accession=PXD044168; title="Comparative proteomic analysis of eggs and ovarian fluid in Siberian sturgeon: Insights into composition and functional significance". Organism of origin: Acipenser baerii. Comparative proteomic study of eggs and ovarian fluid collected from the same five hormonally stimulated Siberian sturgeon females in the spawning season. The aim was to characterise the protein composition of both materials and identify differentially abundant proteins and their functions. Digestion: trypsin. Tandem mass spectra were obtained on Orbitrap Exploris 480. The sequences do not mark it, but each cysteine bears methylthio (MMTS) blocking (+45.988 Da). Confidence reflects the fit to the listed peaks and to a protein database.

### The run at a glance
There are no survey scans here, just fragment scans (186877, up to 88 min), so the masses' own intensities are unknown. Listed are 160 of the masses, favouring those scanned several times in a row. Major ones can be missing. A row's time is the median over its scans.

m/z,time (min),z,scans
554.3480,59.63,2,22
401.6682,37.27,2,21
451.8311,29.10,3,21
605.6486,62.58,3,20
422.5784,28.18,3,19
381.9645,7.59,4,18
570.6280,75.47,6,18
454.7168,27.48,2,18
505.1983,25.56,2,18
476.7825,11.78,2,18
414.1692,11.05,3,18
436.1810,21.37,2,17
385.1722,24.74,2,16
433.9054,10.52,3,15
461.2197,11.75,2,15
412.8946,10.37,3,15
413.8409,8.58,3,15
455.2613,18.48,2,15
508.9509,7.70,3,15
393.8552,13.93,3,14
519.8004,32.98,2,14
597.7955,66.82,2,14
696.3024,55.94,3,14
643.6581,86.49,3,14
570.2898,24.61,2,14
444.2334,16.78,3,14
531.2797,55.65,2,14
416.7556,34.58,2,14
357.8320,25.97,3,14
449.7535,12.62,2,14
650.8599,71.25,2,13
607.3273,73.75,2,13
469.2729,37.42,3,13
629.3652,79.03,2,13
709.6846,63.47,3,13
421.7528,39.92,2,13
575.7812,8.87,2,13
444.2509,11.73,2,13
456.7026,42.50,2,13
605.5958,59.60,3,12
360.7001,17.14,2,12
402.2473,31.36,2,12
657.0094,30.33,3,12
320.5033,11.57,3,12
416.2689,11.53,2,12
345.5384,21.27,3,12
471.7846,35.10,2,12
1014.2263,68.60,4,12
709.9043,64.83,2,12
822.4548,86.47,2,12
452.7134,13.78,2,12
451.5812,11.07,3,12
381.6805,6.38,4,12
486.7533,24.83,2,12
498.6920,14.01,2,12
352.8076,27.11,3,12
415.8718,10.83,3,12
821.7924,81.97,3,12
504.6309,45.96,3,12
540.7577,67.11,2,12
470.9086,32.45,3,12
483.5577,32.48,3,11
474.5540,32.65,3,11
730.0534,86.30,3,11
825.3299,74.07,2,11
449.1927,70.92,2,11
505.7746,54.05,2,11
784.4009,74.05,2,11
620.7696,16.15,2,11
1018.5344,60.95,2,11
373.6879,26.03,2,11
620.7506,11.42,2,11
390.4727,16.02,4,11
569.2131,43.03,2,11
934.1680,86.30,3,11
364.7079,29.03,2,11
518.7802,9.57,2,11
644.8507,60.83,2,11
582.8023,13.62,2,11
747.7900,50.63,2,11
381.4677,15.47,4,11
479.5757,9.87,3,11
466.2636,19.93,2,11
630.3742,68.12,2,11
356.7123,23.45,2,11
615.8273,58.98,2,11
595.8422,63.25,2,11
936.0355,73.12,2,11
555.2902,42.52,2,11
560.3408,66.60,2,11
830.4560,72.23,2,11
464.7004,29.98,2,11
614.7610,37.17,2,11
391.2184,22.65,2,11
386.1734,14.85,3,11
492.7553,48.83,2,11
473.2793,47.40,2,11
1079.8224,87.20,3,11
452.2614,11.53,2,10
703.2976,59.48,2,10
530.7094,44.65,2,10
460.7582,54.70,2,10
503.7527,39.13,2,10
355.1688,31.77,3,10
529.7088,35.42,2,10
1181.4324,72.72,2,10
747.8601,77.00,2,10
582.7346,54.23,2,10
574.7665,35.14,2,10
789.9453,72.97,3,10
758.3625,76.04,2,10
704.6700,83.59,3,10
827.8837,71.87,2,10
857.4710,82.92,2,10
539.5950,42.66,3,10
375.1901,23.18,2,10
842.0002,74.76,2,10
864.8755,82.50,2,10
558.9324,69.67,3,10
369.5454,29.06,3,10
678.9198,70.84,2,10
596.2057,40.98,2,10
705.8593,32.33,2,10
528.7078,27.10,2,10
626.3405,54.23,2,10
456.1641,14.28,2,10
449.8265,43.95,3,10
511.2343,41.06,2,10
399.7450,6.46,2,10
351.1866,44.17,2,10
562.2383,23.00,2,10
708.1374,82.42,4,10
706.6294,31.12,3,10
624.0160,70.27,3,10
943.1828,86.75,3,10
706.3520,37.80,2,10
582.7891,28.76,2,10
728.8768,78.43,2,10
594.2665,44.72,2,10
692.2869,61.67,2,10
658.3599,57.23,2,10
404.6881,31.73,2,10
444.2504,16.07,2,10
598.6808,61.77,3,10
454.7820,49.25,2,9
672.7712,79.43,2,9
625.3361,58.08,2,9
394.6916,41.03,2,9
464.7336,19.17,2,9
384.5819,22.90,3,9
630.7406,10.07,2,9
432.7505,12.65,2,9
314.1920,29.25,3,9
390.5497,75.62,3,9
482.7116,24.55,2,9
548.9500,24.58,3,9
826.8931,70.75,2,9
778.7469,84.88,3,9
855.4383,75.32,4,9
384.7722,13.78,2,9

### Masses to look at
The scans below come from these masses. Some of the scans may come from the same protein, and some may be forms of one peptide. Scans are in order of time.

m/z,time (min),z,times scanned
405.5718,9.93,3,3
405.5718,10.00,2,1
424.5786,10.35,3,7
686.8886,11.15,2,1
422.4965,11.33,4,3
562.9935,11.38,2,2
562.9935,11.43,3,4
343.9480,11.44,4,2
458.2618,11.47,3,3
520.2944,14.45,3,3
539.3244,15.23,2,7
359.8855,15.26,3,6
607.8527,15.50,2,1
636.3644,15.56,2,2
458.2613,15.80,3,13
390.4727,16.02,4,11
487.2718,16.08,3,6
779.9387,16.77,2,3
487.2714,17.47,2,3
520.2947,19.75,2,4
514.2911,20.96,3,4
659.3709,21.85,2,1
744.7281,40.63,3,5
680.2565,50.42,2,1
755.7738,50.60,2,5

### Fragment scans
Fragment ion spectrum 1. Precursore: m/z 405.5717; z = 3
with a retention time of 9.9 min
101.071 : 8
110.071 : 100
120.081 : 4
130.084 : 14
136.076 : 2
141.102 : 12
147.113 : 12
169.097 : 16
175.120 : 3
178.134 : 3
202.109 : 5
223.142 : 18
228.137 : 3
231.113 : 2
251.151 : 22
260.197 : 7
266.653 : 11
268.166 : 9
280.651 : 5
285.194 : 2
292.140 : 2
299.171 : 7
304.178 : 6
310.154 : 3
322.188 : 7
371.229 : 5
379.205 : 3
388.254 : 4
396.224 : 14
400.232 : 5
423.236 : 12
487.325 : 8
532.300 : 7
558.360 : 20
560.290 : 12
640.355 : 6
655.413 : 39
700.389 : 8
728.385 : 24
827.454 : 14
Peaks accounted for: 147.113 (y1 +K) | 260.197 (y2 +L) | 388.254 (y3 +Q) | 487.325 (y4 +V) | 558.360 (y5 +A) | 655.413 (y6 +P) | 251.151 (b2 +HL) | 322.188 (b3 +A) | 423.236 (b4 +T) | 560.290 (b5 +H) | 280.651 (b5++) | 728.385 (b7 +PA) | 827.454 (b8 +V) | 130.084 (y1-NH3) | 371.229 (y3-NH3) | 304.178 (b3-H2O) | 532.300 (a5) | 700.389 (a7) | 141.102 (int(PA-CO)) | 169.097 (int(PA)) | 228.137 (int(VQ)) | 268.166 (int(PAV)) | 292.140 (int(ATH-H2O)) | 299.171 (int(AVQ)) | 310.154 (int(ATH)) | 396.224 (int(PAVQ)) | 101.071 (immonium Q) | 110.071 (immonium H)
Sequences that fit:
1) HLATHPAVQLK (prob. 0.99)

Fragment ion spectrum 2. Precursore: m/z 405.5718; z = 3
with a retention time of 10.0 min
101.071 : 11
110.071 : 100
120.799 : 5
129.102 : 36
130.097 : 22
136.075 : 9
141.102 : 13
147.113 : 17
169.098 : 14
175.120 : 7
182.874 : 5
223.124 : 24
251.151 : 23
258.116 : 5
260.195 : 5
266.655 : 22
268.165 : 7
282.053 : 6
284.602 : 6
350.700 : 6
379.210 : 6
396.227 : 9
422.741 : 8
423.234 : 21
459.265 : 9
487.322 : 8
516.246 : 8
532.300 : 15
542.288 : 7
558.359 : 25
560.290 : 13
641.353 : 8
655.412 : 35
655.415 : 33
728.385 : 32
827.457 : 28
Same precursor as scan 1 and at about the same time. The peaks in common include scan 1's b5, b7, b8, y1, y2, y4, y5 and y6.
Peaks accounted for: 147.113 (y1 +K) | 260.195 (y2 +L) | 487.322 (y4 +VQ) | 558.359 (y5 +A) | 655.415 (y6 +P) | 251.151 (b2 +HL) | 423.234 (b4 +AT) | 560.290 (b5 +H) | 728.385 (b7 +PA) | 827.457 (b8 +V) | 129.102 (y1-H2O) | 542.288 (b5-H2O) | 532.300 (a5) | 141.102 (int(PA-CO)) | 169.098 (int(PA)) | 268.165 (int(PAV)) | 396.227 (int(PAVQ)) | 101.071 (immonium Q) | 110.071 (immonium H)
Sequences that fit:
1) HLATHPAVQLK (prob. 0.99)

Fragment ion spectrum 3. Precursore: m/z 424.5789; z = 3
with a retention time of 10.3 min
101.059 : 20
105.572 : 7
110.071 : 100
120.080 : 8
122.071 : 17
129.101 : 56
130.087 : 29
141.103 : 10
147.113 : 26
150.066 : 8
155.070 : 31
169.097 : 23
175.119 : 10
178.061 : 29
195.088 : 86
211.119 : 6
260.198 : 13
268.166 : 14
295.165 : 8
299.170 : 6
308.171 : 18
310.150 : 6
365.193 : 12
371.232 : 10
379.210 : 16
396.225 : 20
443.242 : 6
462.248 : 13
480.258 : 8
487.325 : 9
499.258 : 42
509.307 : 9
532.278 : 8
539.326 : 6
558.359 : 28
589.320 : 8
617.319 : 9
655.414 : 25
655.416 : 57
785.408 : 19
Compared with scan 2, this peptide measures about 57.02 Da heavier. Shared peaks include that scan's y1, y2, y4, y5 and y6. Moved by the same mass: scan 2's b2 to 308.171 (b3 here), b4 to 480.258 (b5 here), b5 to 617.319 (b6 here), b7 to 785.408 (b8 here).
Peaks accounted for: 147.113 (y1 +K) | 260.198 (y2 +L) | 487.325 (y4 +VQ) | 558.359 (y5 +A) | 655.414 (y6 +P) | 539.326 (y10++) | 195.088 (b2 +GH) | 308.171 (b3 +L) | 379.210 (b4 +A) | 480.258 (b5 +T) | 617.319 (b6 +H) | 785.408 (b8 +PA) | 129.101 (y1-H2O) | 130.087 (y1-NH3) | 371.232 (y3-NH3) | 462.248 (b5-H2O) | 589.320 (a6) | 141.103 (int(PA-CO)) | 169.097 (int(PA)) | 268.166 (int(PAV)) | 299.170 (int(AVQ)) | 310.150 (int(ATH)) | 396.225 (int(PAVQ)) | 509.307 (int(PAVQL)) | 110.071 (immonium H)
Sequences that fit:
1) GHLATHPAVQLK (prob. 0.99)

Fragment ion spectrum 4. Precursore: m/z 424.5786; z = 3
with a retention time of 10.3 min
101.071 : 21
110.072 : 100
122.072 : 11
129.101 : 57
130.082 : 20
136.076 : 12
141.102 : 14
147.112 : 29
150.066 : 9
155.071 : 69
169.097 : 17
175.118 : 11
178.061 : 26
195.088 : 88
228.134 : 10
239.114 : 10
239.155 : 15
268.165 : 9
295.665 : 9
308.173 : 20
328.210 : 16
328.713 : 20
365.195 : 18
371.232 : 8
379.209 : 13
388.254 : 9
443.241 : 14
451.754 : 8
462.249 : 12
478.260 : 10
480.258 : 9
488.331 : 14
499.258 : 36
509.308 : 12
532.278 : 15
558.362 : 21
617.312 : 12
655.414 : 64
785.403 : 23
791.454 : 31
Same precursor as scan 3 and at about the same time. Shared peaks include scan 3's b3, b4, b5, b6, b8, y1, y5 and y6.
Peaks accounted for: 147.112 (y1 +K) | 388.254 (y3 +QL) | 558.362 (y5 +AV) | 655.414 (y6 +P) | 328.210 (y6++) | 195.088 (b2 +GH) | 308.173 (b3 +L) | 379.209 (b4 +A) | 480.258 (b5 +T) | 617.312 (b6 +H) | 785.403 (b8 +PA) | 129.101 (y1-H2O) | 371.232 (y3-NH3) | 462.249 (b5-H2O) | 141.102 (int(PA-CO)) | 169.097 (int(PA)) | 228.134 (int(VQ)) | 239.114 (int(TH)) | 268.165 (int(PAV)) | 509.308 (int(PAVQL)) | 101.071 (immonium Q) | 110.072 (immonium H)
Sequences that fit:
1) GHLATHPAVQLK (prob. 0.99)

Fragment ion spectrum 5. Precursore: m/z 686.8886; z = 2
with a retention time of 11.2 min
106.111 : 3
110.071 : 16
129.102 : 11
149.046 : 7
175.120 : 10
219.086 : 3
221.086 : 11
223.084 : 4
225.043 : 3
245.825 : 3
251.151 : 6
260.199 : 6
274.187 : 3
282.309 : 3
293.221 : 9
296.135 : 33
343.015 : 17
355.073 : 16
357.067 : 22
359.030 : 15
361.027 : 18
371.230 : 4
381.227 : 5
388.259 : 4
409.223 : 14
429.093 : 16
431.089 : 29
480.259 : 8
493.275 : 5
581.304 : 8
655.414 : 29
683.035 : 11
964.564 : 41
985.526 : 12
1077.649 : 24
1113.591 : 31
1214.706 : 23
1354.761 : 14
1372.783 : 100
Compared with scan 3, the neutral mass is about 101.05 Da heavier. The peaks in common include scan 3's y2 and y6. Shifted by that mass: that scan's b2 to 296.135 (b3 here), b3 to 409.223 (b4 here), b4 to 480.259 (b5 here), b5 to 581.304 (b6 here).
Peaks accounted for: 260.199 (y2 +LK) | 388.259 (y3 +Q) | 655.414 (y6 +PAV) | 964.564 (y9 +ATH) | 1077.649 (y10 +L) | 1214.706 (y11 +H) | 296.135 (b3 +TGH) | 409.223 (b4 +L) | 480.259 (b5 +A) | 581.304 (b6 +T) | 985.526 (b10) | 1113.591 (b11 +Q) | 129.102 (y1-H2O) | 371.230 (y3-NH3) | 381.227 (a4) | 1372.783 (parent) | 251.151 (int(HL)) | 110.071 (immonium H)
Sequences that fit:
1) TGHLATHPAVQLK (prob. 0.99)

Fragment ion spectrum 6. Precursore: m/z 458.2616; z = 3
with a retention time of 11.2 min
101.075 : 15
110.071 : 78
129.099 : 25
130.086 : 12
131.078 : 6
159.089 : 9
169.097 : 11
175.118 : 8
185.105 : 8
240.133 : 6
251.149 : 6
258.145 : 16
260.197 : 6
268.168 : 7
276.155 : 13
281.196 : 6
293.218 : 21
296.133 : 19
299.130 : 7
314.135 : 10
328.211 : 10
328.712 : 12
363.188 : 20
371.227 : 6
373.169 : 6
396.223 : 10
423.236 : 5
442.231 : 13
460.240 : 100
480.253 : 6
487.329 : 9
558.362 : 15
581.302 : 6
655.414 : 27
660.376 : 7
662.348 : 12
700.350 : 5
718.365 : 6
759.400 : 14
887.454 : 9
The same neutral mass as scan 5, in a different charge state and at about the same time. Shared peaks include that scan's b3, b5, b6, y2 and y6.
Peaks accounted for: 260.197 (y2 +LK) | 487.329 (y4 +VQ) | 558.362 (y5 +A) | 655.414 (y6 +P) | 328.211 (y6++) | 296.133 (b3 +TGH) | 480.253 (b5 +LA) | 581.302 (b6 +T) | 718.365 (b7 +H) | 130.086 (y1-NH3) | 371.227 (y3-NH3) | 700.350 (b7-H2O) | 268.168 (int(PAV)) | 396.223 (int(PAVQ)) | 423.236 (int(HLAT)) | 110.071 (immonium H)
Sequences that fit:
1) TGHLATHPAVQLK (prob. 0.99)

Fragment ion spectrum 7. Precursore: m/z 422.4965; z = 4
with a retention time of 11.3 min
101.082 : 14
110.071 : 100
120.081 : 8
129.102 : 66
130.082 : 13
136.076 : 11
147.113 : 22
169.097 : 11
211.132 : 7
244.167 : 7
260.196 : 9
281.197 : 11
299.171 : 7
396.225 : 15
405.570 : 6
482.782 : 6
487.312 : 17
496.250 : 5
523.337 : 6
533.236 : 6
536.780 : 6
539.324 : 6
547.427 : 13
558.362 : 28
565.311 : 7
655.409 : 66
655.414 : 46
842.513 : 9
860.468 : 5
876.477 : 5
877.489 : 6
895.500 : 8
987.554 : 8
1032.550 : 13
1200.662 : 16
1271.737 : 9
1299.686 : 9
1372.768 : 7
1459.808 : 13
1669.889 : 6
Relative to scan 6, this peptide measures about 314.19 Da heavier. Recurring here: that scan's y2, y5 and y6. Moved by the same mass: scan 6's b6 to 895.500 (b9 here), b7 to 1032.550 (b10 here).
Peaks accounted for: 147.113 (y1 +K) | 260.196 (y2 +L) | 244.167 (y4++ +VQ) | 558.362 (y5 +A) | 655.414 (y6 +P) | 482.782 (y9++ +ATH) | 539.324 (y10++ +L) | 405.570 (y11+++ +H) | 1271.737 (y12 +G) | 1372.768 (y13 +T) | 1459.808 (y14 +S) | 895.500 (b9) | 299.171 (b9+++) | 1032.550 (b10 +H) | 565.311 (b11++ +P) | 1200.662 (b12 +A) | 129.102 (y1-H2O) | 877.489 (b9-H2O) | 169.097 (int(PA)) | 396.225 (int(PAVQ)) | 110.071 (immonium H)
Sequences that fit:
1) KVSTGHLATHPAVQLK (prob. 0.99)

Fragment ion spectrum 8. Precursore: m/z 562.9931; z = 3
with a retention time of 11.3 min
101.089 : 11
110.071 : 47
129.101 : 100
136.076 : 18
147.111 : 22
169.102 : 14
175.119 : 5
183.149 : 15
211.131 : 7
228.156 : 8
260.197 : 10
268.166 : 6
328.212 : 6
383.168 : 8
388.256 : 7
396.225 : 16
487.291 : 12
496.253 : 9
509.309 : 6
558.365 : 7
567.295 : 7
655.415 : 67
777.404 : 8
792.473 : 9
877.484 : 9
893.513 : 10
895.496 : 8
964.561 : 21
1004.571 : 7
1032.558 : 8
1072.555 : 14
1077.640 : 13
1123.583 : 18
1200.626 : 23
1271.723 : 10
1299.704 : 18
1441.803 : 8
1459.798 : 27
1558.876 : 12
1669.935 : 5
The same neutral mass as scan 7, at another charge and at about the same time. Shared peaks include that scan's b9, b10, y1, y2, y5, y6, y12 and y14.
Peaks accounted for: 147.111 (y1 +K) | 260.197 (y2 +L) | 388.256 (y3 +Q) | 558.365 (y5 +AV) | 655.415 (y6 +P) | 328.212 (y6++) | 792.473 (y7 +H) | 893.513 (y8 +T) | 964.561 (y9 +A) | 1077.640 (y10 +L) | 1271.723 (y12 +GH) | 1459.798 (y14 +ST) | 1558.876 (y15 +V) | 895.496 (b9) | 1032.558 (b10 +H) | 1200.626 (b12 +PA) | 1299.704 (b13 +V) | 129.101 (y1-H2O) | 1441.803 (y14-H2O) | 877.484 (b9-H2O) | 268.166 (int(PAV)) | 383.168 (int(STGH)) | 396.225 (int(PAVQ)) | 509.309 (int(PAVQL)) | 110.071 (immonium H)
Sequences that fit:
1) KVSTGHLATHPAVQLK (prob. 0.99)

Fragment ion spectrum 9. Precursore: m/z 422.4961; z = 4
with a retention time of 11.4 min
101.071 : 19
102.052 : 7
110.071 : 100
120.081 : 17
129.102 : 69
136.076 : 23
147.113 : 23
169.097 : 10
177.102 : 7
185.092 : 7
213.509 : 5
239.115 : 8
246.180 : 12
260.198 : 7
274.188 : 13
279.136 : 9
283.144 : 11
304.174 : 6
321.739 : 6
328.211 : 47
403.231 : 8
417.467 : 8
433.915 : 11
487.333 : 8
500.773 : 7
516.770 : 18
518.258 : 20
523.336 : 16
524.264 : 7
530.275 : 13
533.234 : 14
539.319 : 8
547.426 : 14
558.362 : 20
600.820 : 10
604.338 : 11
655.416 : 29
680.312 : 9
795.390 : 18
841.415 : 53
Same precursor as scan 7 and at about the same time. Shared peaks include that scan's y1, y2, y5, y6 and y10++.
Peaks accounted for: 147.113 (y1 +K) | 260.198 (y2 +L) | 558.362 (y5 +AVQ) | 655.416 (y6 +P) | 328.211 (y6++) | 539.319 (y10++) | 600.820 (b12++) | 433.915 (b13+++ +V) | 129.102 (y1-H2O) | 101.071 (immonium Q) | 110.071 (immonium H)
Sequences that fit:
1) KVSTGHLATHPAVQLK (prob. 0.90)

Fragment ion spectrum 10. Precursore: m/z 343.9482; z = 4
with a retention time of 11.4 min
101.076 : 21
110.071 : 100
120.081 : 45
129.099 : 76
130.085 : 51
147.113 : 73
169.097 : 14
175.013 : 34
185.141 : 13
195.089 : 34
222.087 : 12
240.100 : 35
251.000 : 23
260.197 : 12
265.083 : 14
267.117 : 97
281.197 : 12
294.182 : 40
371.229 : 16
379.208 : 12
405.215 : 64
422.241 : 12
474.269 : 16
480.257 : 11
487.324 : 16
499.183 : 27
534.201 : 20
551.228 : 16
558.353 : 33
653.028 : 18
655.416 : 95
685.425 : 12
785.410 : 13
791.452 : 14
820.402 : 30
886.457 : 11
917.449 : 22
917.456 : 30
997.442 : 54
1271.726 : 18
The same neutral mass as scan 6, in a different charge state and at about the same time. Recurring here: that scan's b5, y2, y4 and y6.
Peaks accounted for: 147.113 (y1 +K) | 260.197 (y2 +L) | 487.324 (y4 +VQ) | 655.416 (y6 +PA) | 1271.726 (y12) | 480.257 (b5) | 886.457 (b9) | 130.085 (y1-NH3) | 371.229 (y3-NH3) | 474.269 (y9-NH3++) | 379.208 (int(GHLA)) | 110.071 (immonium H)
Sequences that fit:
1) TGHLATHPAVQLK (prob. 0.99)

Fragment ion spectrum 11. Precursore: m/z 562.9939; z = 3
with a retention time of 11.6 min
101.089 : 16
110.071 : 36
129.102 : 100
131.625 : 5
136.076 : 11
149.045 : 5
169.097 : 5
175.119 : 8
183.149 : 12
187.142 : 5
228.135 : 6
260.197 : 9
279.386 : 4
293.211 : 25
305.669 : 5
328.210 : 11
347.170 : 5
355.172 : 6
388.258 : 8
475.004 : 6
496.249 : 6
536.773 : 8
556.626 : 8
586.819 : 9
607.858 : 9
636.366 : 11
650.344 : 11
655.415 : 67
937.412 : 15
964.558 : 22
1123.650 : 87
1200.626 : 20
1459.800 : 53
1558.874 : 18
Same precursor as scan 8 and at about the same time. Shared peaks include that scan's y2, y3, y6, y6++, y9, y14 and y15.
Peaks accounted for: 260.197 (y2 +LK) | 388.258 (y3 +Q) | 655.415 (y6 +PAV) | 328.210 (y6++) | 964.558 (y9 +ATH) | 607.858 (y11++ +HL) | 636.366 (y12++ +G) | 1459.800 (y14 +ST) | 1558.874 (y15 +V) | 305.669 (b6++) | 129.102 (y1-H2O) | 228.135 (b5-H2O++) | 169.097 (int(PA)) | 110.071 (immonium H)
Sequences that fit:
1) KVSTGHLATHPAVQLK (prob. 0.99)

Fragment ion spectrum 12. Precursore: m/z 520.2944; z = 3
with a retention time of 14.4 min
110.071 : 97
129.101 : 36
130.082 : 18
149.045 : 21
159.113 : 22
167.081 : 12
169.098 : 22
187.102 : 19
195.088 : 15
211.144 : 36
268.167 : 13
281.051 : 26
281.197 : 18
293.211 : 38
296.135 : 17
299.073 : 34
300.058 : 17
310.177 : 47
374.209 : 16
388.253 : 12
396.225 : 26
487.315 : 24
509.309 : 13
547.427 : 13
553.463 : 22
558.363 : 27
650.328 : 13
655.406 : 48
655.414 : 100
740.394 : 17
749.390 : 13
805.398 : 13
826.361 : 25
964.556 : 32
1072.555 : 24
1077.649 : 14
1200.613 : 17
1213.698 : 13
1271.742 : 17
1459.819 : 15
Relative to scan 7, the neutral mass is about 128.10 Da lighter. Recurring here: that scan's y5, y6, y12 and y14. Shifted by that mass: scan 7's b12 to 1072.555 (b11 here).
Peaks accounted for: 388.253 (y3 +QLK) | 487.315 (y4 +V) | 558.363 (y5 +A) | 655.414 (y6 +P) | 964.556 (y9 +ATH) | 1077.649 (y10 +L) | 1271.742 (y12 +GH) | 1459.819 (y14 +ST) | 1072.555 (b11) | 129.101 (y1-H2O) | 169.098 (b2-H2O) | 749.390 (b8-H2O) | 159.113 (a2) | 195.088 (int(GH)) | 268.167 (int(PAV)) | 296.135 (int(TGH)) | 396.225 (int(PAVQ)) | 509.309 (int(PAVQL)) | 110.071 (immonium H)
Sequences that fit:
1) VSTGHLATHPAVQLK (prob. 0.99)

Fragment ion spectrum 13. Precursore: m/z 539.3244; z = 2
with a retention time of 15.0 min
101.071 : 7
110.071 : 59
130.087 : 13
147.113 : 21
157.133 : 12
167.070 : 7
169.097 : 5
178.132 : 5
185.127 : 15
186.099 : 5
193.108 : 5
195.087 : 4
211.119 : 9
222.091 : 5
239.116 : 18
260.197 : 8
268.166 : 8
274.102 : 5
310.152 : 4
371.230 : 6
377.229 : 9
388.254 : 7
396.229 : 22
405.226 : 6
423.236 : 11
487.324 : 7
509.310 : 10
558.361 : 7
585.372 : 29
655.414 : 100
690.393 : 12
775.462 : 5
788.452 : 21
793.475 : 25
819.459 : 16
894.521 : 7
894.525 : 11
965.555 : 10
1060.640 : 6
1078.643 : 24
Compared with scan 1, this peptide measures about 137.06 Da lighter. Shared peaks include that scan's y1, y2, y3, y4, y5 and y6. Moved by the same mass: scan 1's b3 to 185.127 (b2 here), b5 to 423.236 (b4 here), b8 to 690.393 (b7 here).
Peaks accounted for: 147.113 (y1 +K) | 260.197 (y2 +L) | 388.254 (y3 +Q) | 487.324 (y4 +V) | 558.361 (y5 +A) | 655.414 (y6 +P) | 185.127 (b2 +LA) | 423.236 (b4 +TH) | 690.393 (b7 +PAV) | 130.087 (y1-NH3) | 371.230 (y3-NH3) | 268.166 (b3-H2O) | 405.226 (b4-H2O) | 157.133 (a2) | 169.097 (int(PA)) | 211.119 (int(TH-CO)) | 239.116 (int(TH)) | 310.152 (int(ATH)) | 509.310 (int(PAVQL)) | 101.071 (immonium Q) | 110.071 (immonium H)
Sequences that fit:
1) LATHPAVQLK (prob. 0.99)

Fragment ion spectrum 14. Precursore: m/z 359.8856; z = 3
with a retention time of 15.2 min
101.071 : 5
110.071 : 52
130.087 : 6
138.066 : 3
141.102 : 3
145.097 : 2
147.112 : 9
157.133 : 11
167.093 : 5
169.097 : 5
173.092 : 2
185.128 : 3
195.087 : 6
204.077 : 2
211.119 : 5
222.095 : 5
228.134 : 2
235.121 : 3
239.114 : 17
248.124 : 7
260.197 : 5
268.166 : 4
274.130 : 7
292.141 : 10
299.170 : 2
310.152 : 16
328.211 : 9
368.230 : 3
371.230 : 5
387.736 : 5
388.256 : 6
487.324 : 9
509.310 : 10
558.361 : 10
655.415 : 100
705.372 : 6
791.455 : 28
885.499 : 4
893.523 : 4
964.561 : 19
Same neutral mass as scan 13, in a different charge state and at about the same time. The peaks in common include scan 13's b2, y1, y2, y3, y4, y5 and y6.
Peaks accounted for: 147.112 (y1 +K) | 260.197 (y2 +L) | 388.256 (y3 +Q) | 487.324 (y4 +V) | 558.361 (y5 +A) | 655.415 (y6 +P) | 328.211 (y6++) | 893.523 (y8 +TH) | 964.561 (y9 +A) | 185.128 (b2 +LA) | 130.087 (y1-NH3) | 371.230 (y3-NH3) | 268.166 (b3-H2O) | 157.133 (a2) | 141.102 (int(PA-CO)) | 145.097 (int(AT-CO)) | 169.097 (int(PA)) | 173.092 (int(AT)) | 211.119 (int(TH-CO)) | 228.134 (int(VQ)) | 235.121 (int(HP)) | 239.114 (int(TH)) | 292.141 (int(ATH-H2O)) | 299.170 (int(AVQ)) | 310.152 (int(ATH)) | 509.310 (int(PAVQL)) | 101.071 (immonium Q) | 110.071 (immonium H)
Sequences that fit:
1) LATHPAVQLK (prob. 0.99)

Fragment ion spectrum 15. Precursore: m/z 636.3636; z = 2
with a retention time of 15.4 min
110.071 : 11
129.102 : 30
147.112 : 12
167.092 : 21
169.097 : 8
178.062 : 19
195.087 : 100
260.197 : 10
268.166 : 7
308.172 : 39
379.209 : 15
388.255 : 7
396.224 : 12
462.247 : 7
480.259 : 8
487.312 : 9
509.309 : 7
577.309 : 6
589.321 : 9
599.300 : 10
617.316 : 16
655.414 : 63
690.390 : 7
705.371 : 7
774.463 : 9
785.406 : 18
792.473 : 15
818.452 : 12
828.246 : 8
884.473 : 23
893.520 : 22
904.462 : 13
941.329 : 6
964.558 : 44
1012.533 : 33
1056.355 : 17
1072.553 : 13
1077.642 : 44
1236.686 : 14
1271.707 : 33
The same neutral mass as scan 4, at another charge, but 5 min later. The peaks in common include scan 4's b3, b4, b5, b6, b8, y1, y3 and y6.
Peaks accounted for: 147.112 (y1 +K) | 260.197 (y2 +L) | 388.255 (y3 +Q) | 655.414 (y6 +PAV) | 792.473 (y7 +H) | 893.520 (y8 +T) | 964.558 (y9 +A) | 1077.642 (y10 +L) | 195.087 (b2 +GH) | 308.172 (b3 +L) | 379.209 (b4 +A) | 480.259 (b5 +T) | 617.316 (b6 +H) | 785.406 (b8 +PA) | 884.473 (b9 +V) | 1012.533 (b10 +Q) | 129.102 (y1-H2O) | 462.247 (b5-H2O) | 599.300 (b6-H2O) | 167.092 (a2) | 589.321 (a6) | 169.097 (int(PA)) | 268.166 (int(PAV)) | 396.224 (int(PAVQ)) | 509.309 (int(PAVQL)) | 110.071 (immonium H)
Sequences that fit:
1) GHLATHPAVQLK (prob. 0.99)

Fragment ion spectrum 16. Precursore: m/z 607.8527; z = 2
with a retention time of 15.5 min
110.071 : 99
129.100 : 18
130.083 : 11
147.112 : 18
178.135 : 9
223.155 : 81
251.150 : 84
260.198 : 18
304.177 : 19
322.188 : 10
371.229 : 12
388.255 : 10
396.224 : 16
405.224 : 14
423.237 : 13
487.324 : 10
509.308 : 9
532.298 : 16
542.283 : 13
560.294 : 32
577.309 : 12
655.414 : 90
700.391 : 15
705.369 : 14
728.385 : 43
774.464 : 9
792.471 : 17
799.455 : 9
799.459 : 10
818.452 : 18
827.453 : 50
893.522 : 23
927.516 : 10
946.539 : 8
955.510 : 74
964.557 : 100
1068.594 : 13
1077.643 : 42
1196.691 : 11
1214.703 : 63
The same neutral mass as scan 1, in a different charge state, but 6 min later. Shared peaks include that scan's b5, b7, b8, y1, y2, y3, y4 and y6.
Peaks accounted for: 147.112 (y1 +K) | 260.198 (y2 +L) | 388.255 (y3 +Q) | 487.324 (y4 +V) | 655.414 (y6 +PA) | 792.471 (y7 +H) | 893.522 (y8 +T) | 964.557 (y9 +A) | 1077.643 (y10 +L) | 251.150 (b2 +HL) | 322.188 (b3 +A) | 423.237 (b4 +T) | 560.294 (b5 +H) | 728.385 (b7 +PA) | 827.453 (b8 +V) | 955.510 (b9 +Q) | 1068.594 (b10 +L) | 371.229 (y3-NH3) | 946.539 (y9-H2O) | 304.177 (b3-H2O) | 405.224 (b4-H2O) | 542.283 (b5-H2O) | 223.155 (a2) | 532.298 (a5) | 700.391 (a7) | 799.459 (a8) | 927.516 (a9) | 1214.703 (parent) | 396.224 (int(PAVQ)) | 509.308 (int(PAVQL)) | 110.071 (immonium H)
Sequences that fit:
1) HLATHPAVQLK (prob. 0.99)

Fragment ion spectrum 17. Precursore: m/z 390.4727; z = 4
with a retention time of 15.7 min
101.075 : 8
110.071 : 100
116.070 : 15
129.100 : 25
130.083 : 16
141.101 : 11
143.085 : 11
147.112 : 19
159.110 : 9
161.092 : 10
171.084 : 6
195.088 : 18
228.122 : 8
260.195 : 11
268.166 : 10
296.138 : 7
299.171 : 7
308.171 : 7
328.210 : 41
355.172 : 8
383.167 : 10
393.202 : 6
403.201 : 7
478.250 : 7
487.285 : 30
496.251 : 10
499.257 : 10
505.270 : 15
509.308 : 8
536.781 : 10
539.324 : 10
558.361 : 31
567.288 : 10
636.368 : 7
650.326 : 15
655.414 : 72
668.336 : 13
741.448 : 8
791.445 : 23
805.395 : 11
Relative to scan 9, the neutral mass is about 128.09 Da lighter. Recurring here: that scan's y1, y2, y5, y6, y6++ and y10++. Moved by the same mass, divided by the ion's charge: scan 9's b12++ to 536.781 (b11++ here).
Peaks accounted for: 147.112 (y1 +K) | 260.195 (y2 +L) | 558.361 (y5 +AVQ) | 655.414 (y6 +P) | 328.210 (y6++) | 539.324 (y10++) | 636.368 (y12++ +GH) | 536.781 (b11++) | 159.110 (a2) | 195.088 (int(GH)) | 268.166 (int(PAV)) | 296.138 (int(TGH)) | 299.171 (int(AVQ)) | 308.171 (int(GHL)) | 383.167 (int(STGH)) | 509.308 (int(PAVQL)) | 110.071 (immonium H)
Sequences that fit:
1) VSTGHLATHPAVQLK (prob. 0.99)

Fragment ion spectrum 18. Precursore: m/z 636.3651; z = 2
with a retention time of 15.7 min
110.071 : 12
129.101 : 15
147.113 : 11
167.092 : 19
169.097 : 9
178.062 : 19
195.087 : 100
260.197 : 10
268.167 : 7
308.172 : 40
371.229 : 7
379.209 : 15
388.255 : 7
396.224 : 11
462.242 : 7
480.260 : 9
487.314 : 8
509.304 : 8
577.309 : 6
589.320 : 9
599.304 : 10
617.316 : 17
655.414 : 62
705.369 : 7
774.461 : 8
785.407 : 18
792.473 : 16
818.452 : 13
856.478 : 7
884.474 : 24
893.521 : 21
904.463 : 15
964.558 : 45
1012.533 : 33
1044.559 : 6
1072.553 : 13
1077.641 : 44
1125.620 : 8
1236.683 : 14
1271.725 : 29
Same neutral mass as scan 3, at another charge, but 5 min later. Shared peaks include that scan's b3, b4, b5, b6, b8, y1, y2 and y6.
Peaks accounted for: 147.113 (y1 +K) | 260.197 (y2 +L) | 388.255 (y3 +Q) | 655.414 (y6 +PAV) | 792.473 (y7 +H) | 893.521 (y8 +T) | 964.558 (y9 +A) | 1077.641 (y10 +L) | 195.087 (b2 +GH) | 308.172 (b3 +L) | 379.209 (b4 +A) | 480.260 (b5 +T) | 617.316 (b6 +H) | 785.407 (b8 +PA) | 884.474 (b9 +V) | 1012.533 (b10 +Q) | 1125.620 (b11 +L) | 129.101 (y1-H2O) | 371.229 (y3-NH3) | 462.242 (b5-H2O) | 599.304 (b6-H2O) | 167.092 (a2) | 589.320 (a6) | 856.478 (a9) | 1271.725 (parent) | 169.097 (int(PA)) | 268.167 (int(PAV)) | 396.224 (int(PAVQ)) | 110.071 (immonium H)
Sequences that fit:
1) GHLATHPAVQLK (prob. 0.99)

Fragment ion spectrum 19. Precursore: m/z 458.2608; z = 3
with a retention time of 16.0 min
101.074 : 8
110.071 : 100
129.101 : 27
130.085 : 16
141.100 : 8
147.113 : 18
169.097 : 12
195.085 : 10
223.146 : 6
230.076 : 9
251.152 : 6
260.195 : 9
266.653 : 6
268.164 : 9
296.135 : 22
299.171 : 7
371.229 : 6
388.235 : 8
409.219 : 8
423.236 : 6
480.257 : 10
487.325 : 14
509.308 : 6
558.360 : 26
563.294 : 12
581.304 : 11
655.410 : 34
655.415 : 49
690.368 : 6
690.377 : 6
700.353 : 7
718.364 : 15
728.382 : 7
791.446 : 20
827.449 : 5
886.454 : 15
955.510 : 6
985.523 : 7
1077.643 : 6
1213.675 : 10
Same neutral mass as scan 5, in a different charge state, but 5 min later. Recurring here: scan 5's b3, b4, b5, b6, b10, y2, y6 and y10.
Peaks accounted for: 147.113 (y1 +K) | 260.195 (y2 +L) | 487.325 (y4 +VQ) | 558.360 (y5 +A) | 655.415 (y6 +P) | 1077.643 (y10) | 296.135 (b3 +TGH) | 409.219 (b4 +L) | 480.257 (b5 +A) | 581.304 (b6 +T) | 718.364 (b7 +H) | 886.454 (b9 +PA) | 985.523 (b10 +V) | 129.101 (y1-H2O) | 130.085 (y1-NH3) | 371.229 (y3-NH3) | 563.294 (b6-H2O) | 700.353 (b7-H2O) | 690.368 (a7) | 169.097 (int(PA)) | 251.152 (int(HL)) | 268.164 (int(PAV)) | 299.171 (int(AVQ)) | 423.236 (int(HLAT)) | 509.308 (int(PAVQL)) | 110.071 (immonium H)
Sequences that fit:
1) TGHLATHPAVQLK (prob. 0.99)

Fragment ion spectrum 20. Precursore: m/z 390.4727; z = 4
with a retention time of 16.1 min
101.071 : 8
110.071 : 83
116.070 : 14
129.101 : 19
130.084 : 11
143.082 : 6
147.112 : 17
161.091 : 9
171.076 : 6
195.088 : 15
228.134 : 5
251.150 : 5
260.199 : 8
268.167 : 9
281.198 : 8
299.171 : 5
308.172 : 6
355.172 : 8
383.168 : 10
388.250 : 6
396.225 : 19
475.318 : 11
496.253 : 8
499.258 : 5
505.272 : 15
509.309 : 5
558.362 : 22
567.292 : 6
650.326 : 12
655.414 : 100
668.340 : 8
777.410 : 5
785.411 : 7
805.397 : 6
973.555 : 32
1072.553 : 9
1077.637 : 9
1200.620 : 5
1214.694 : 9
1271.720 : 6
The same precursor as scan 17 and at about the same time. Recurring here: scan 17's y1, y2, y5 and y6.
Peaks accounted for: 147.112 (y1 +K) | 260.199 (y2 +L) | 388.250 (y3 +Q) | 558.362 (y5 +AV) | 655.414 (y6 +P) | 1077.637 (y10) | 1214.694 (y11 +H) | 1271.720 (y12 +G) | 1072.553 (b11) | 129.101 (y1-H2O) | 195.088 (int(GH)) | 228.134 (int(VQ)) | 251.150 (int(HL)) | 268.167 (int(PAV)) | 299.171 (int(AVQ)) | 308.172 (int(GHL)) | 383.168 (int(STGH)) | 396.225 (int(PAVQ)) | 509.309 (int(PAVQL)) | 101.071 (immonium Q) | 110.071 (immonium H)
Sequences that fit:
1) VSTGHLATHPAVQLK (prob. 0.99)

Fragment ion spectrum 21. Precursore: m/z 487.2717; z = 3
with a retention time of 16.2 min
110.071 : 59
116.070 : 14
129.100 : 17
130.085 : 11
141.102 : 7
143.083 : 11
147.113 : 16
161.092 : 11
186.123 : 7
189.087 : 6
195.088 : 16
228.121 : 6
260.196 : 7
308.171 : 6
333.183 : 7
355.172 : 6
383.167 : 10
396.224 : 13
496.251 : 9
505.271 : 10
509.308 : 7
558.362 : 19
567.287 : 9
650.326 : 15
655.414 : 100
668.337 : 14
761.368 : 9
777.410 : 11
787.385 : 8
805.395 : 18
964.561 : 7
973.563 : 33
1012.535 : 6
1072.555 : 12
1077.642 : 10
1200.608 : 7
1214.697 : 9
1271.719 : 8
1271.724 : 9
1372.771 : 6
Relative to scan 10, the neutral mass is about 87.03 Da heavier. Shared peaks include that scan's y1, y2, y6 and y12. Shifted by that mass: that scan's b5 to 567.287 (b6 here).
Peaks accounted for: 147.113 (y1 +K) | 260.196 (y2 +L) | 558.362 (y5 +AVQ) | 655.414 (y6 +P) | 964.561 (y9 +ATH) | 1077.642 (y10 +L) | 1214.697 (y11 +H) | 1271.724 (y12 +G) | 1372.771 (y13 +T) | 189.087 (b2 +ST) | 383.167 (b4 +GH) | 496.251 (b5 +L) | 567.287 (b6 +A) | 668.337 (b7 +T) | 805.395 (b8 +H) | 1072.555 (b11 +PAV) | 1200.608 (b12 +Q) | 130.085 (y1-NH3) | 650.326 (b7-H2O) | 787.385 (b8-H2O) | 161.092 (a2) | 355.172 (a4) | 195.088 (int(GH)) | 308.171 (int(GHL)) | 396.224 (int(PAVQ)) | 509.308 (int(PAVQL)) | 110.071 (immonium H)
Sequences that fit:
1) STGHLATHPAVQLK (prob. 0.99)

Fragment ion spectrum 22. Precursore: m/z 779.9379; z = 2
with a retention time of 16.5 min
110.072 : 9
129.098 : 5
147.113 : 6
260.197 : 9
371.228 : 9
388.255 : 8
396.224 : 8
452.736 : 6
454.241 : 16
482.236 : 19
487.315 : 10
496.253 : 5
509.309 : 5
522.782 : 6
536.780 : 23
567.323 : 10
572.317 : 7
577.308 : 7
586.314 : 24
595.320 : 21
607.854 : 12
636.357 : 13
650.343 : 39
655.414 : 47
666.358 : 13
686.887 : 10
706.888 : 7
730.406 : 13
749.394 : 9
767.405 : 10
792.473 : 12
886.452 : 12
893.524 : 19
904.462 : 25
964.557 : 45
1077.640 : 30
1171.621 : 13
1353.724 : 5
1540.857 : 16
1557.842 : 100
Same neutral mass as scan 12, in a different charge state, but 2 min later. Shared peaks include that scan's y3, y6, y9 and y10.
Peaks accounted for: 147.113 (y1 +K) | 260.197 (y2 +L) | 388.255 (y3 +Q) | 655.414 (y6 +PAV) | 792.473 (y7 +H) | 893.524 (y8 +T) | 964.557 (y9 +A) | 1077.640 (y10 +L) | 607.854 (y11++ +H) | 686.887 (y13++ +TG) | 730.406 (y14++ +S) | 482.236 (b5) | 595.320 (b6 +L) | 666.358 (b7 +A) | 767.405 (b8 +T) | 904.462 (b9 +H) | 452.736 (b9++) | 536.780 (b11++ +PA) | 1171.621 (b12 +V) | 586.314 (b12++) | 650.343 (b13++ +Q) | 706.888 (b14++ +L) | 371.228 (y3-NH3) | 577.308 (b6-H2O) | 749.394 (b8-H2O) | 886.452 (b9-H2O) | 454.241 (a5) | 567.323 (a6) | 396.224 (int(PAVQ)) | 509.309 (int(PAVQL)) | 110.072 (immonium H)
Sequences that fit:
1) VSTGHLATHPAVQLK (prob. 0.99)

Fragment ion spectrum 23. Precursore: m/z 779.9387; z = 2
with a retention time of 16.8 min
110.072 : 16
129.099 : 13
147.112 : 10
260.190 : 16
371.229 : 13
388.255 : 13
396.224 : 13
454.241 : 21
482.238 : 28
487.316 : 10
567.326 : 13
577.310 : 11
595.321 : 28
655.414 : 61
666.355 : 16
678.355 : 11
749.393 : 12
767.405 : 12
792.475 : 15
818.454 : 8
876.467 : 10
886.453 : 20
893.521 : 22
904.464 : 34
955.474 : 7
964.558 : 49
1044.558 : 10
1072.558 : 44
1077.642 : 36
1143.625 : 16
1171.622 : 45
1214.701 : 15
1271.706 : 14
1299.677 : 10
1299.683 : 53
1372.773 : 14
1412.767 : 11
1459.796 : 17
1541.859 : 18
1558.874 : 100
The same neutral mass as scan 20, at another charge. Shared peaks include scan 20's b11, y1, y3, y6, y10 and y11.
Peaks accounted for: 147.112 (y1 +K) | 388.255 (y3 +QL) | 655.414 (y6 +PAV) | 792.475 (y7 +H) | 893.521 (y8 +T) | 964.558 (y9 +A) | 1077.642 (y10 +L) | 1214.701 (y11 +H) | 1372.773 (y13 +TG) | 1459.796 (y14 +S) | 482.238 (b5) | 595.321 (b6 +L) | 666.355 (b7 +A) | 767.405 (b8 +T) | 904.464 (b9 +H) | 1072.558 (b11 +PA) | 1171.622 (b12 +V) | 1299.683 (b13 +Q) | 1412.767 (b14 +L) | 371.229 (y3-NH3) | 577.310 (b6-H2O) | 749.393 (b8-H2O) | 886.453 (b9-H2O) | 454.241 (a5) | 567.326 (a6) | 876.467 (a9) | 1044.558 (a11) | 1143.625 (a12) | 1558.874 (parent) | 396.224 (int(PAVQ)) | 110.072 (immonium H)
Sequences that fit:
1) VSTGHLATHPAVQLK (prob. 0.99)

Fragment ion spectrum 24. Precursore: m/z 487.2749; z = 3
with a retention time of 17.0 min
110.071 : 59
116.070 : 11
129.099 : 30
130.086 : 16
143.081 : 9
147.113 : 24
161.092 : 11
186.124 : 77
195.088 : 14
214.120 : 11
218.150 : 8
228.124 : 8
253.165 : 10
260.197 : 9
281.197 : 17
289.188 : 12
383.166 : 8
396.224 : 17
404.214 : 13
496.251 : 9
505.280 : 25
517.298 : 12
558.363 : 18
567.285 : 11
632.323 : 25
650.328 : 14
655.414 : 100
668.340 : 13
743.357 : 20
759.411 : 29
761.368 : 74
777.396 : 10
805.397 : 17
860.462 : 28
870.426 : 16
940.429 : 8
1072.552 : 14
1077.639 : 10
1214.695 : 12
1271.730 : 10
Same precursor as scan 21. The peaks in common include scan 21's b11, y1, y2, y5, y6, y10, y11 and y12.
Peaks accounted for: 147.113 (y1 +K) | 260.197 (y2 +L) | 558.363 (y5 +AVQ) | 655.414 (y6 +P) | 1077.639 (y10) | 1214.695 (y11 +H) | 1271.730 (y12 +G) | 383.166 (b4) | 496.251 (b5 +L) | 567.285 (b6 +A) | 668.340 (b7 +T) | 805.397 (b8 +H) | 1072.552 (b11 +PAV) | 130.086 (y1-NH3) | 650.328 (b7-H2O) | 161.092 (a2) | 777.396 (a8) | 195.088 (int(GH)) | 396.224 (int(PAVQ)) | 110.071 (immonium H)
Sequences that fit:
1) STGHLATHPAVQLK (prob. 0.90)

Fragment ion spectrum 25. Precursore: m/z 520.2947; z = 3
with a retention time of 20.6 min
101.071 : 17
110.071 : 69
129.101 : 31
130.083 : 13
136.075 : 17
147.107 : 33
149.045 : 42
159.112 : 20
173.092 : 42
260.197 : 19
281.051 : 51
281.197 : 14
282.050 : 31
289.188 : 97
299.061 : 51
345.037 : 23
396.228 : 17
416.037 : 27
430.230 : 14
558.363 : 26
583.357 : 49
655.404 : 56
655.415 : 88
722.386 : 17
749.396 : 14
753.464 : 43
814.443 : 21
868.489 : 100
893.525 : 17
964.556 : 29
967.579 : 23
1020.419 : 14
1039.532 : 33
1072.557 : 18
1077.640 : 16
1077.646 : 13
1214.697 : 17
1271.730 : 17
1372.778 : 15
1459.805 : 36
Same neutral mass as scan 23, at another charge, but 4 min later. Recurring here: that scan's b11, y6, y8, y9, y10, y11, y13 and y14.
Peaks accounted for: 260.197 (y2 +LK) | 558.363 (y5 +AVQ) | 655.415 (y6 +P) | 893.525 (y8 +TH) | 964.556 (y9 +A) | 1077.640 (y10 +L) | 1214.697 (y11 +H) | 1271.730 (y12 +G) | 1372.778 (y13 +T) | 1459.805 (y14 +S) | 1072.557 (b11) | 129.101 (y1-H2O) | 749.396 (b8-H2O) | 159.112 (a2) | 396.228 (int(PAVQ)) | 101.071 (immonium Q) | 110.071 (immonium H)
Sequences that fit:
1) VSTGHLATHPAVQLK (prob. 0.99)

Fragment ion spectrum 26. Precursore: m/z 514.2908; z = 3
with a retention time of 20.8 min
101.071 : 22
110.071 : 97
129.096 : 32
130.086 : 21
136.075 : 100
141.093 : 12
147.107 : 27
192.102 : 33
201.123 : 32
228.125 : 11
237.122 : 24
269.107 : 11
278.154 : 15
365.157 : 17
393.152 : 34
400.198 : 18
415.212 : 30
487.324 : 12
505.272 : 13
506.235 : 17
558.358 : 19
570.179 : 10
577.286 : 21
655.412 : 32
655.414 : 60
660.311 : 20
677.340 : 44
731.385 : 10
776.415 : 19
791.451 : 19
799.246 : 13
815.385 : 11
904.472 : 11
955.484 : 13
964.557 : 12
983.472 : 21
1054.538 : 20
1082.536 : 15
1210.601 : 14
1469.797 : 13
Peaks accounted for: 487.324 (y4) | 558.358 (y5 +A) | 655.414 (y6 +P) | 964.557 (y9 +ATH) | 1054.538 (b11) | 130.086 (y1-NH3) | 731.385 (b8-H2O) | 365.157 (int(ST[-18.0106]GH)) | 101.071 (immonium Q) | 110.071 (immonium H)
Sequences that fit:
1) VST[-18.0106]GHLATHPAVQLK (prob. 0.20)
2) VS[-18.0106]TGHLATHPAVQLK (prob. 0.15)
3) something else (prob. 0.65)
These differ only in where the modification sits.

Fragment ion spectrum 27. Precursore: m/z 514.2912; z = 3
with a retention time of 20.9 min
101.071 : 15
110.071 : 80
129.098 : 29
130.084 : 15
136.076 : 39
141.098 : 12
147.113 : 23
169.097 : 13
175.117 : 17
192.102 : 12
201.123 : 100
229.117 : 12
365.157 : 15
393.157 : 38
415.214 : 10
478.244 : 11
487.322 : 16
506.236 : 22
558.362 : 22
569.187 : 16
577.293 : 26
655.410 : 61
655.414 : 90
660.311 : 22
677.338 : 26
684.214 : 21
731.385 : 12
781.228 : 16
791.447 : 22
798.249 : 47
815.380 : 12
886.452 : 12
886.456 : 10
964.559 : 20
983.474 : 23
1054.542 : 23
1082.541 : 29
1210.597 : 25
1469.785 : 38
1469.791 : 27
Peaks accounted for: 147.113 (y1 +K) | 487.322 (y4 +VQL) | 558.362 (y5 +A) | 655.414 (y6 +P) | 964.559 (y9 +ATH) | 169.097 (b2 +VS[-18.0106]) | 886.452 (b9) | 1054.542 (b11 +PA) | 130.084 (y1-NH3) | 731.385 (b8-H2O) | 365.157 (int(S[-18.0106]TGH)) | 101.071 (immonium Q) | 110.071 (immonium H)
Sequences that fit:
1) VS[-18.0106]TGHLATHPAVQLK (prob. 0.30)
2) VST[-18.0106]GHLATHPAVQLK (prob. 0.10)
3) something else (prob. 0.60)
These differ only in where the modification sits.

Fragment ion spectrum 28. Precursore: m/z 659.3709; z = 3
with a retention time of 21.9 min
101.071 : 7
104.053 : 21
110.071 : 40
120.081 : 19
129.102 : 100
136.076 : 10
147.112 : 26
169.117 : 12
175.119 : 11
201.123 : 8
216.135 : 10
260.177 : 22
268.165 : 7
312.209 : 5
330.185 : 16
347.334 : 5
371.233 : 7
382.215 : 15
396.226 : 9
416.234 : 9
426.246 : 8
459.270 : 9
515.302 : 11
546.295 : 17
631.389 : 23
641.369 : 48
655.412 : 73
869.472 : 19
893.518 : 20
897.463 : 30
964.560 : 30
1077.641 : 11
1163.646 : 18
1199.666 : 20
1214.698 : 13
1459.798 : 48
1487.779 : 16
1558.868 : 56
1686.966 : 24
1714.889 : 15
Peaks accounted for: 147.112 (y1 +K) | 655.412 (y6) | 893.518 (y8 +TH) | 964.560 (y9 +A) | 1077.641 (y10 +L) | 1214.698 (y11 +H) | 1459.798 (y14 +STG) | 1558.868 (y15 +V) | 1686.966 (y16 +K) | 416.234 (b4) | 515.302 (b5 +V) | 897.463 (b9) | 1487.779 (b15) | 1714.889 (b17 +VQ) | 371.233 (y3-NH3) | 129.102 (a2) | 869.472 (a9) | 268.165 (int(PAV)) | 396.226 (int(PAVQ)) | 101.071 (immonium Q) | 104.053 (immonium M) | 110.071 (immonium H)
Sequences that fit:
1) VGMKVSTGHLATHPAVQLK picked at isotope +2 (prob. 0.99)

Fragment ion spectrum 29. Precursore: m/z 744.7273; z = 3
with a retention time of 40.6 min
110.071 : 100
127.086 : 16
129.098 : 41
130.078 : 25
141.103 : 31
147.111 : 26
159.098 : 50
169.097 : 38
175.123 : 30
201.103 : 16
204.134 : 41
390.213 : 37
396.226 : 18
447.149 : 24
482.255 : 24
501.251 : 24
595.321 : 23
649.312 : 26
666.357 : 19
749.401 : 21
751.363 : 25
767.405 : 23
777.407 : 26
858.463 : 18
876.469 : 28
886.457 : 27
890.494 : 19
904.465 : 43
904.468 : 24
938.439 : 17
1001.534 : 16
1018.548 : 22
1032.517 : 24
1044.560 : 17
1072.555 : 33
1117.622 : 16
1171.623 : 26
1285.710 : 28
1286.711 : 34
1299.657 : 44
Peaks accounted for: none
Sequences that fit: none found

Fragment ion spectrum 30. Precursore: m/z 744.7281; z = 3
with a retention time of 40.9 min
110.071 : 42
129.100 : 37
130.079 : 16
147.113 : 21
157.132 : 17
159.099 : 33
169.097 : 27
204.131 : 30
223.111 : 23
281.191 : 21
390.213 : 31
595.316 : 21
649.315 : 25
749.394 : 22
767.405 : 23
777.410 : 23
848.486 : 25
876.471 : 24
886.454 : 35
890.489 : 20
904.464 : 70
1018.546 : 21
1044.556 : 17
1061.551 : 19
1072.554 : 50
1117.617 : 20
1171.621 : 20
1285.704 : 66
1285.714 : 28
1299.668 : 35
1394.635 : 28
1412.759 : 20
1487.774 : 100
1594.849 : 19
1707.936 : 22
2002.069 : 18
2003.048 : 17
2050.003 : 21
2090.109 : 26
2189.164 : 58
Peaks accounted for: none
Sequences that fit: no peptide assigned

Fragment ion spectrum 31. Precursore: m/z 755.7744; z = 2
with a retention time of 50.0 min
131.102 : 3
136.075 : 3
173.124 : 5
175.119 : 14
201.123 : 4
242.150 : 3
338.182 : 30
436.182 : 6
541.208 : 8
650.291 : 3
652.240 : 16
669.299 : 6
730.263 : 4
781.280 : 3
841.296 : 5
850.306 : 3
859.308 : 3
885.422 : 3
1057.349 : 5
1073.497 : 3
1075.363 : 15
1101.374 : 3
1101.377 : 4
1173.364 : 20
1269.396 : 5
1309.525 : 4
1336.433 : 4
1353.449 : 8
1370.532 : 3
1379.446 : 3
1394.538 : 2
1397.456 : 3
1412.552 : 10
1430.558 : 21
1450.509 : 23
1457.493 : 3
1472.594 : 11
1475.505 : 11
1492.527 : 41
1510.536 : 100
Peaks accounted for: 175.119 (y1 +R) | 338.182 (y2 +Y) | 730.263 (y5 +CQD) | 859.308 (y6 +E) | 1269.396 (y9 +WGE[+37.9469]) | 1397.456 (y10 +Q) | 242.150 (b2 +IQ) | 652.240 (b5 +WGE[+37.9469]) | 781.280 (b6 +E) | 1173.364 (b9 +CQD) | 1336.433 (b10 +Y) | 436.182 (y3-NH3) | 841.296 (y6-H2O) | 1379.446 (y10-H2O) | 1510.536 (parent) | 136.075 (immonium Y)
Sequences that fit:
1) IQWGEECQDYR + a calcium ion in place of two protons (+37.947 Da) (site open) (prob. 0.90)

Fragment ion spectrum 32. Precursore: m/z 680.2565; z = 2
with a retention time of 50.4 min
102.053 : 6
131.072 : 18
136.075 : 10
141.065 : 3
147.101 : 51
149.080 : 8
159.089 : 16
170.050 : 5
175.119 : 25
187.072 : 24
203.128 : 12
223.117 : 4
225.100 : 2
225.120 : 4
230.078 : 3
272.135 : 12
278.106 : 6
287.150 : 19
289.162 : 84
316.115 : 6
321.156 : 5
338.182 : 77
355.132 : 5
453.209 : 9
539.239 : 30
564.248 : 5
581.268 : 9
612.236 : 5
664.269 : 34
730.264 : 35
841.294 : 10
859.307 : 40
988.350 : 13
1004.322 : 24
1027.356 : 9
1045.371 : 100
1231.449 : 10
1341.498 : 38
Compared with scan 31, this peptide measures about 151.04 Da lighter. Recurring here: scan 31's y1, y2, y5 and y6.
Peaks accounted for: 175.119 (y1 +R) | 338.182 (y2 +Y) | 453.209 (y3 +D) | 581.268 (y4 +Q) | 730.264 (y5 +C) | 859.307 (y6 +E) | 988.350 (y7 +E) | 1045.371 (y8 +G) | 1231.449 (y9 +W) | 321.156 (y2-NH3) | 841.294 (y6-H2O) | 1027.356 (y8-H2O) | 612.236 (b5-H2O) | 1004.322 (b8-H2O) | 287.150 (a2) | 187.072 (int(GE)) | 316.115 (int(GEE)) | 136.075 (immonium Y) | 159.089 (immonium W)
Sequences that fit:
1) QWGEECQDYR (prob. 0.99)

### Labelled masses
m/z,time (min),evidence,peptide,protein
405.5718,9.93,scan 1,HLATHPAVQLK,Vitellogenin-like (A0AAD8G1Q3)
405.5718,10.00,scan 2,HLATHPAVQLK,Vitellogenin-like (A0AAD8G1Q3)
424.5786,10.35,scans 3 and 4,GHLATHPAVQLK,Vitellogenin-like (A0AAD8G1Q3)
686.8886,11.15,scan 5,TGHLATHPAVQLK,Vitellogenin-like (A0AAD8G1Q3)
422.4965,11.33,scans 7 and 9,KVSTGHLATHPAVQLK,Vitellogenin-like (A0AAD8G1Q3)
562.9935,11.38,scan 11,KVSTGHLATHPAVQLK,Vitellogenin-like (A0AAD8G1Q3)
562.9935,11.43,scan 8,KVSTGHLATHPAVQLK,Vitellogenin-like (A0AAD8G1Q3)
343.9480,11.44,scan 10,TGHLATHPAVQLK,Vitellogenin-like (A0AAD8G1Q3)
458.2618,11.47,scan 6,TGHLATHPAVQLK,Vitellogenin-like (A0AAD8G1Q3)
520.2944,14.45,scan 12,VSTGHLATHPAVQLK,Vitellogenin-like (A0AAD8G1Q3)
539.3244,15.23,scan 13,LATHPAVQLK,Vitellogenin-like (A0AAD8G1Q3)
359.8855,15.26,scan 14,LATHPAVQLK,Vitellogenin-like (A0AAD8G1Q3)
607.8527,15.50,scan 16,HLATHPAVQLK,Vitellogenin-like (A0AAD8G1Q3)
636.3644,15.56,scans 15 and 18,GHLATHPAVQLK,Vitellogenin-like (A0AAD8G1Q3)
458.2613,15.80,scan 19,TGHLATHPAVQLK,Vitellogenin-like (A0AAD8G1Q3)
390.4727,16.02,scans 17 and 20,VSTGHLATHPAVQLK,Vitellogenin-like (A0AAD8G1Q3)
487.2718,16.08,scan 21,STGHLATHPAVQLK,Vitellogenin-like (A0AAD8G1Q3)
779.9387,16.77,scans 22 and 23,VSTGHLATHPAVQLK,Vitellogenin-like (A0AAD8G1Q3)
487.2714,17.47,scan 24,STGHLATHPAVQLK,Vitellogenin-like (A0AAD8G1Q3)
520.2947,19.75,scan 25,VSTGHLATHPAVQLK,Vitellogenin-like (A0AAD8G1Q3)
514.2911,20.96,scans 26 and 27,VS[-18.0106]TGHLATHPAVQLK (only a guess),"Vitellogenin-like (A0AAD8G1Q3), if the peptide is right"
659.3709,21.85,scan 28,VGMKVSTGHLATHPAVQLK picked at isotope +2,Vitellogenin-like (A0AAD8G1Q3)
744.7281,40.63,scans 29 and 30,not assigned,-
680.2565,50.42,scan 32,QWGEECQDYR,Vitellogenin-like (A0AAD8G1Q3)
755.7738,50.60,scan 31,"IQWGEECQDYR, carrying a calcium ion in place of two protons (+37.947 Da) at an undetermined site",Vitellogenin-like (A0AAD8G1Q3)

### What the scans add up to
- Scans 1, 2, 3, 4, 5, 6, 7, 8, 9, 10, 11, 12, 13, 14, 15, 16, 17, 18, 19, 20, 21, 22, 23, 24, 25, 28, 31 and 32: 10 peptides of Vitellogenin-like (AOXY_G13922, A0AAD8G1Q3, Acipenser oxyrinchus). These scans cover residues 1352-1381 of its 1749 residues. Scans 26 and 27 may belong here too.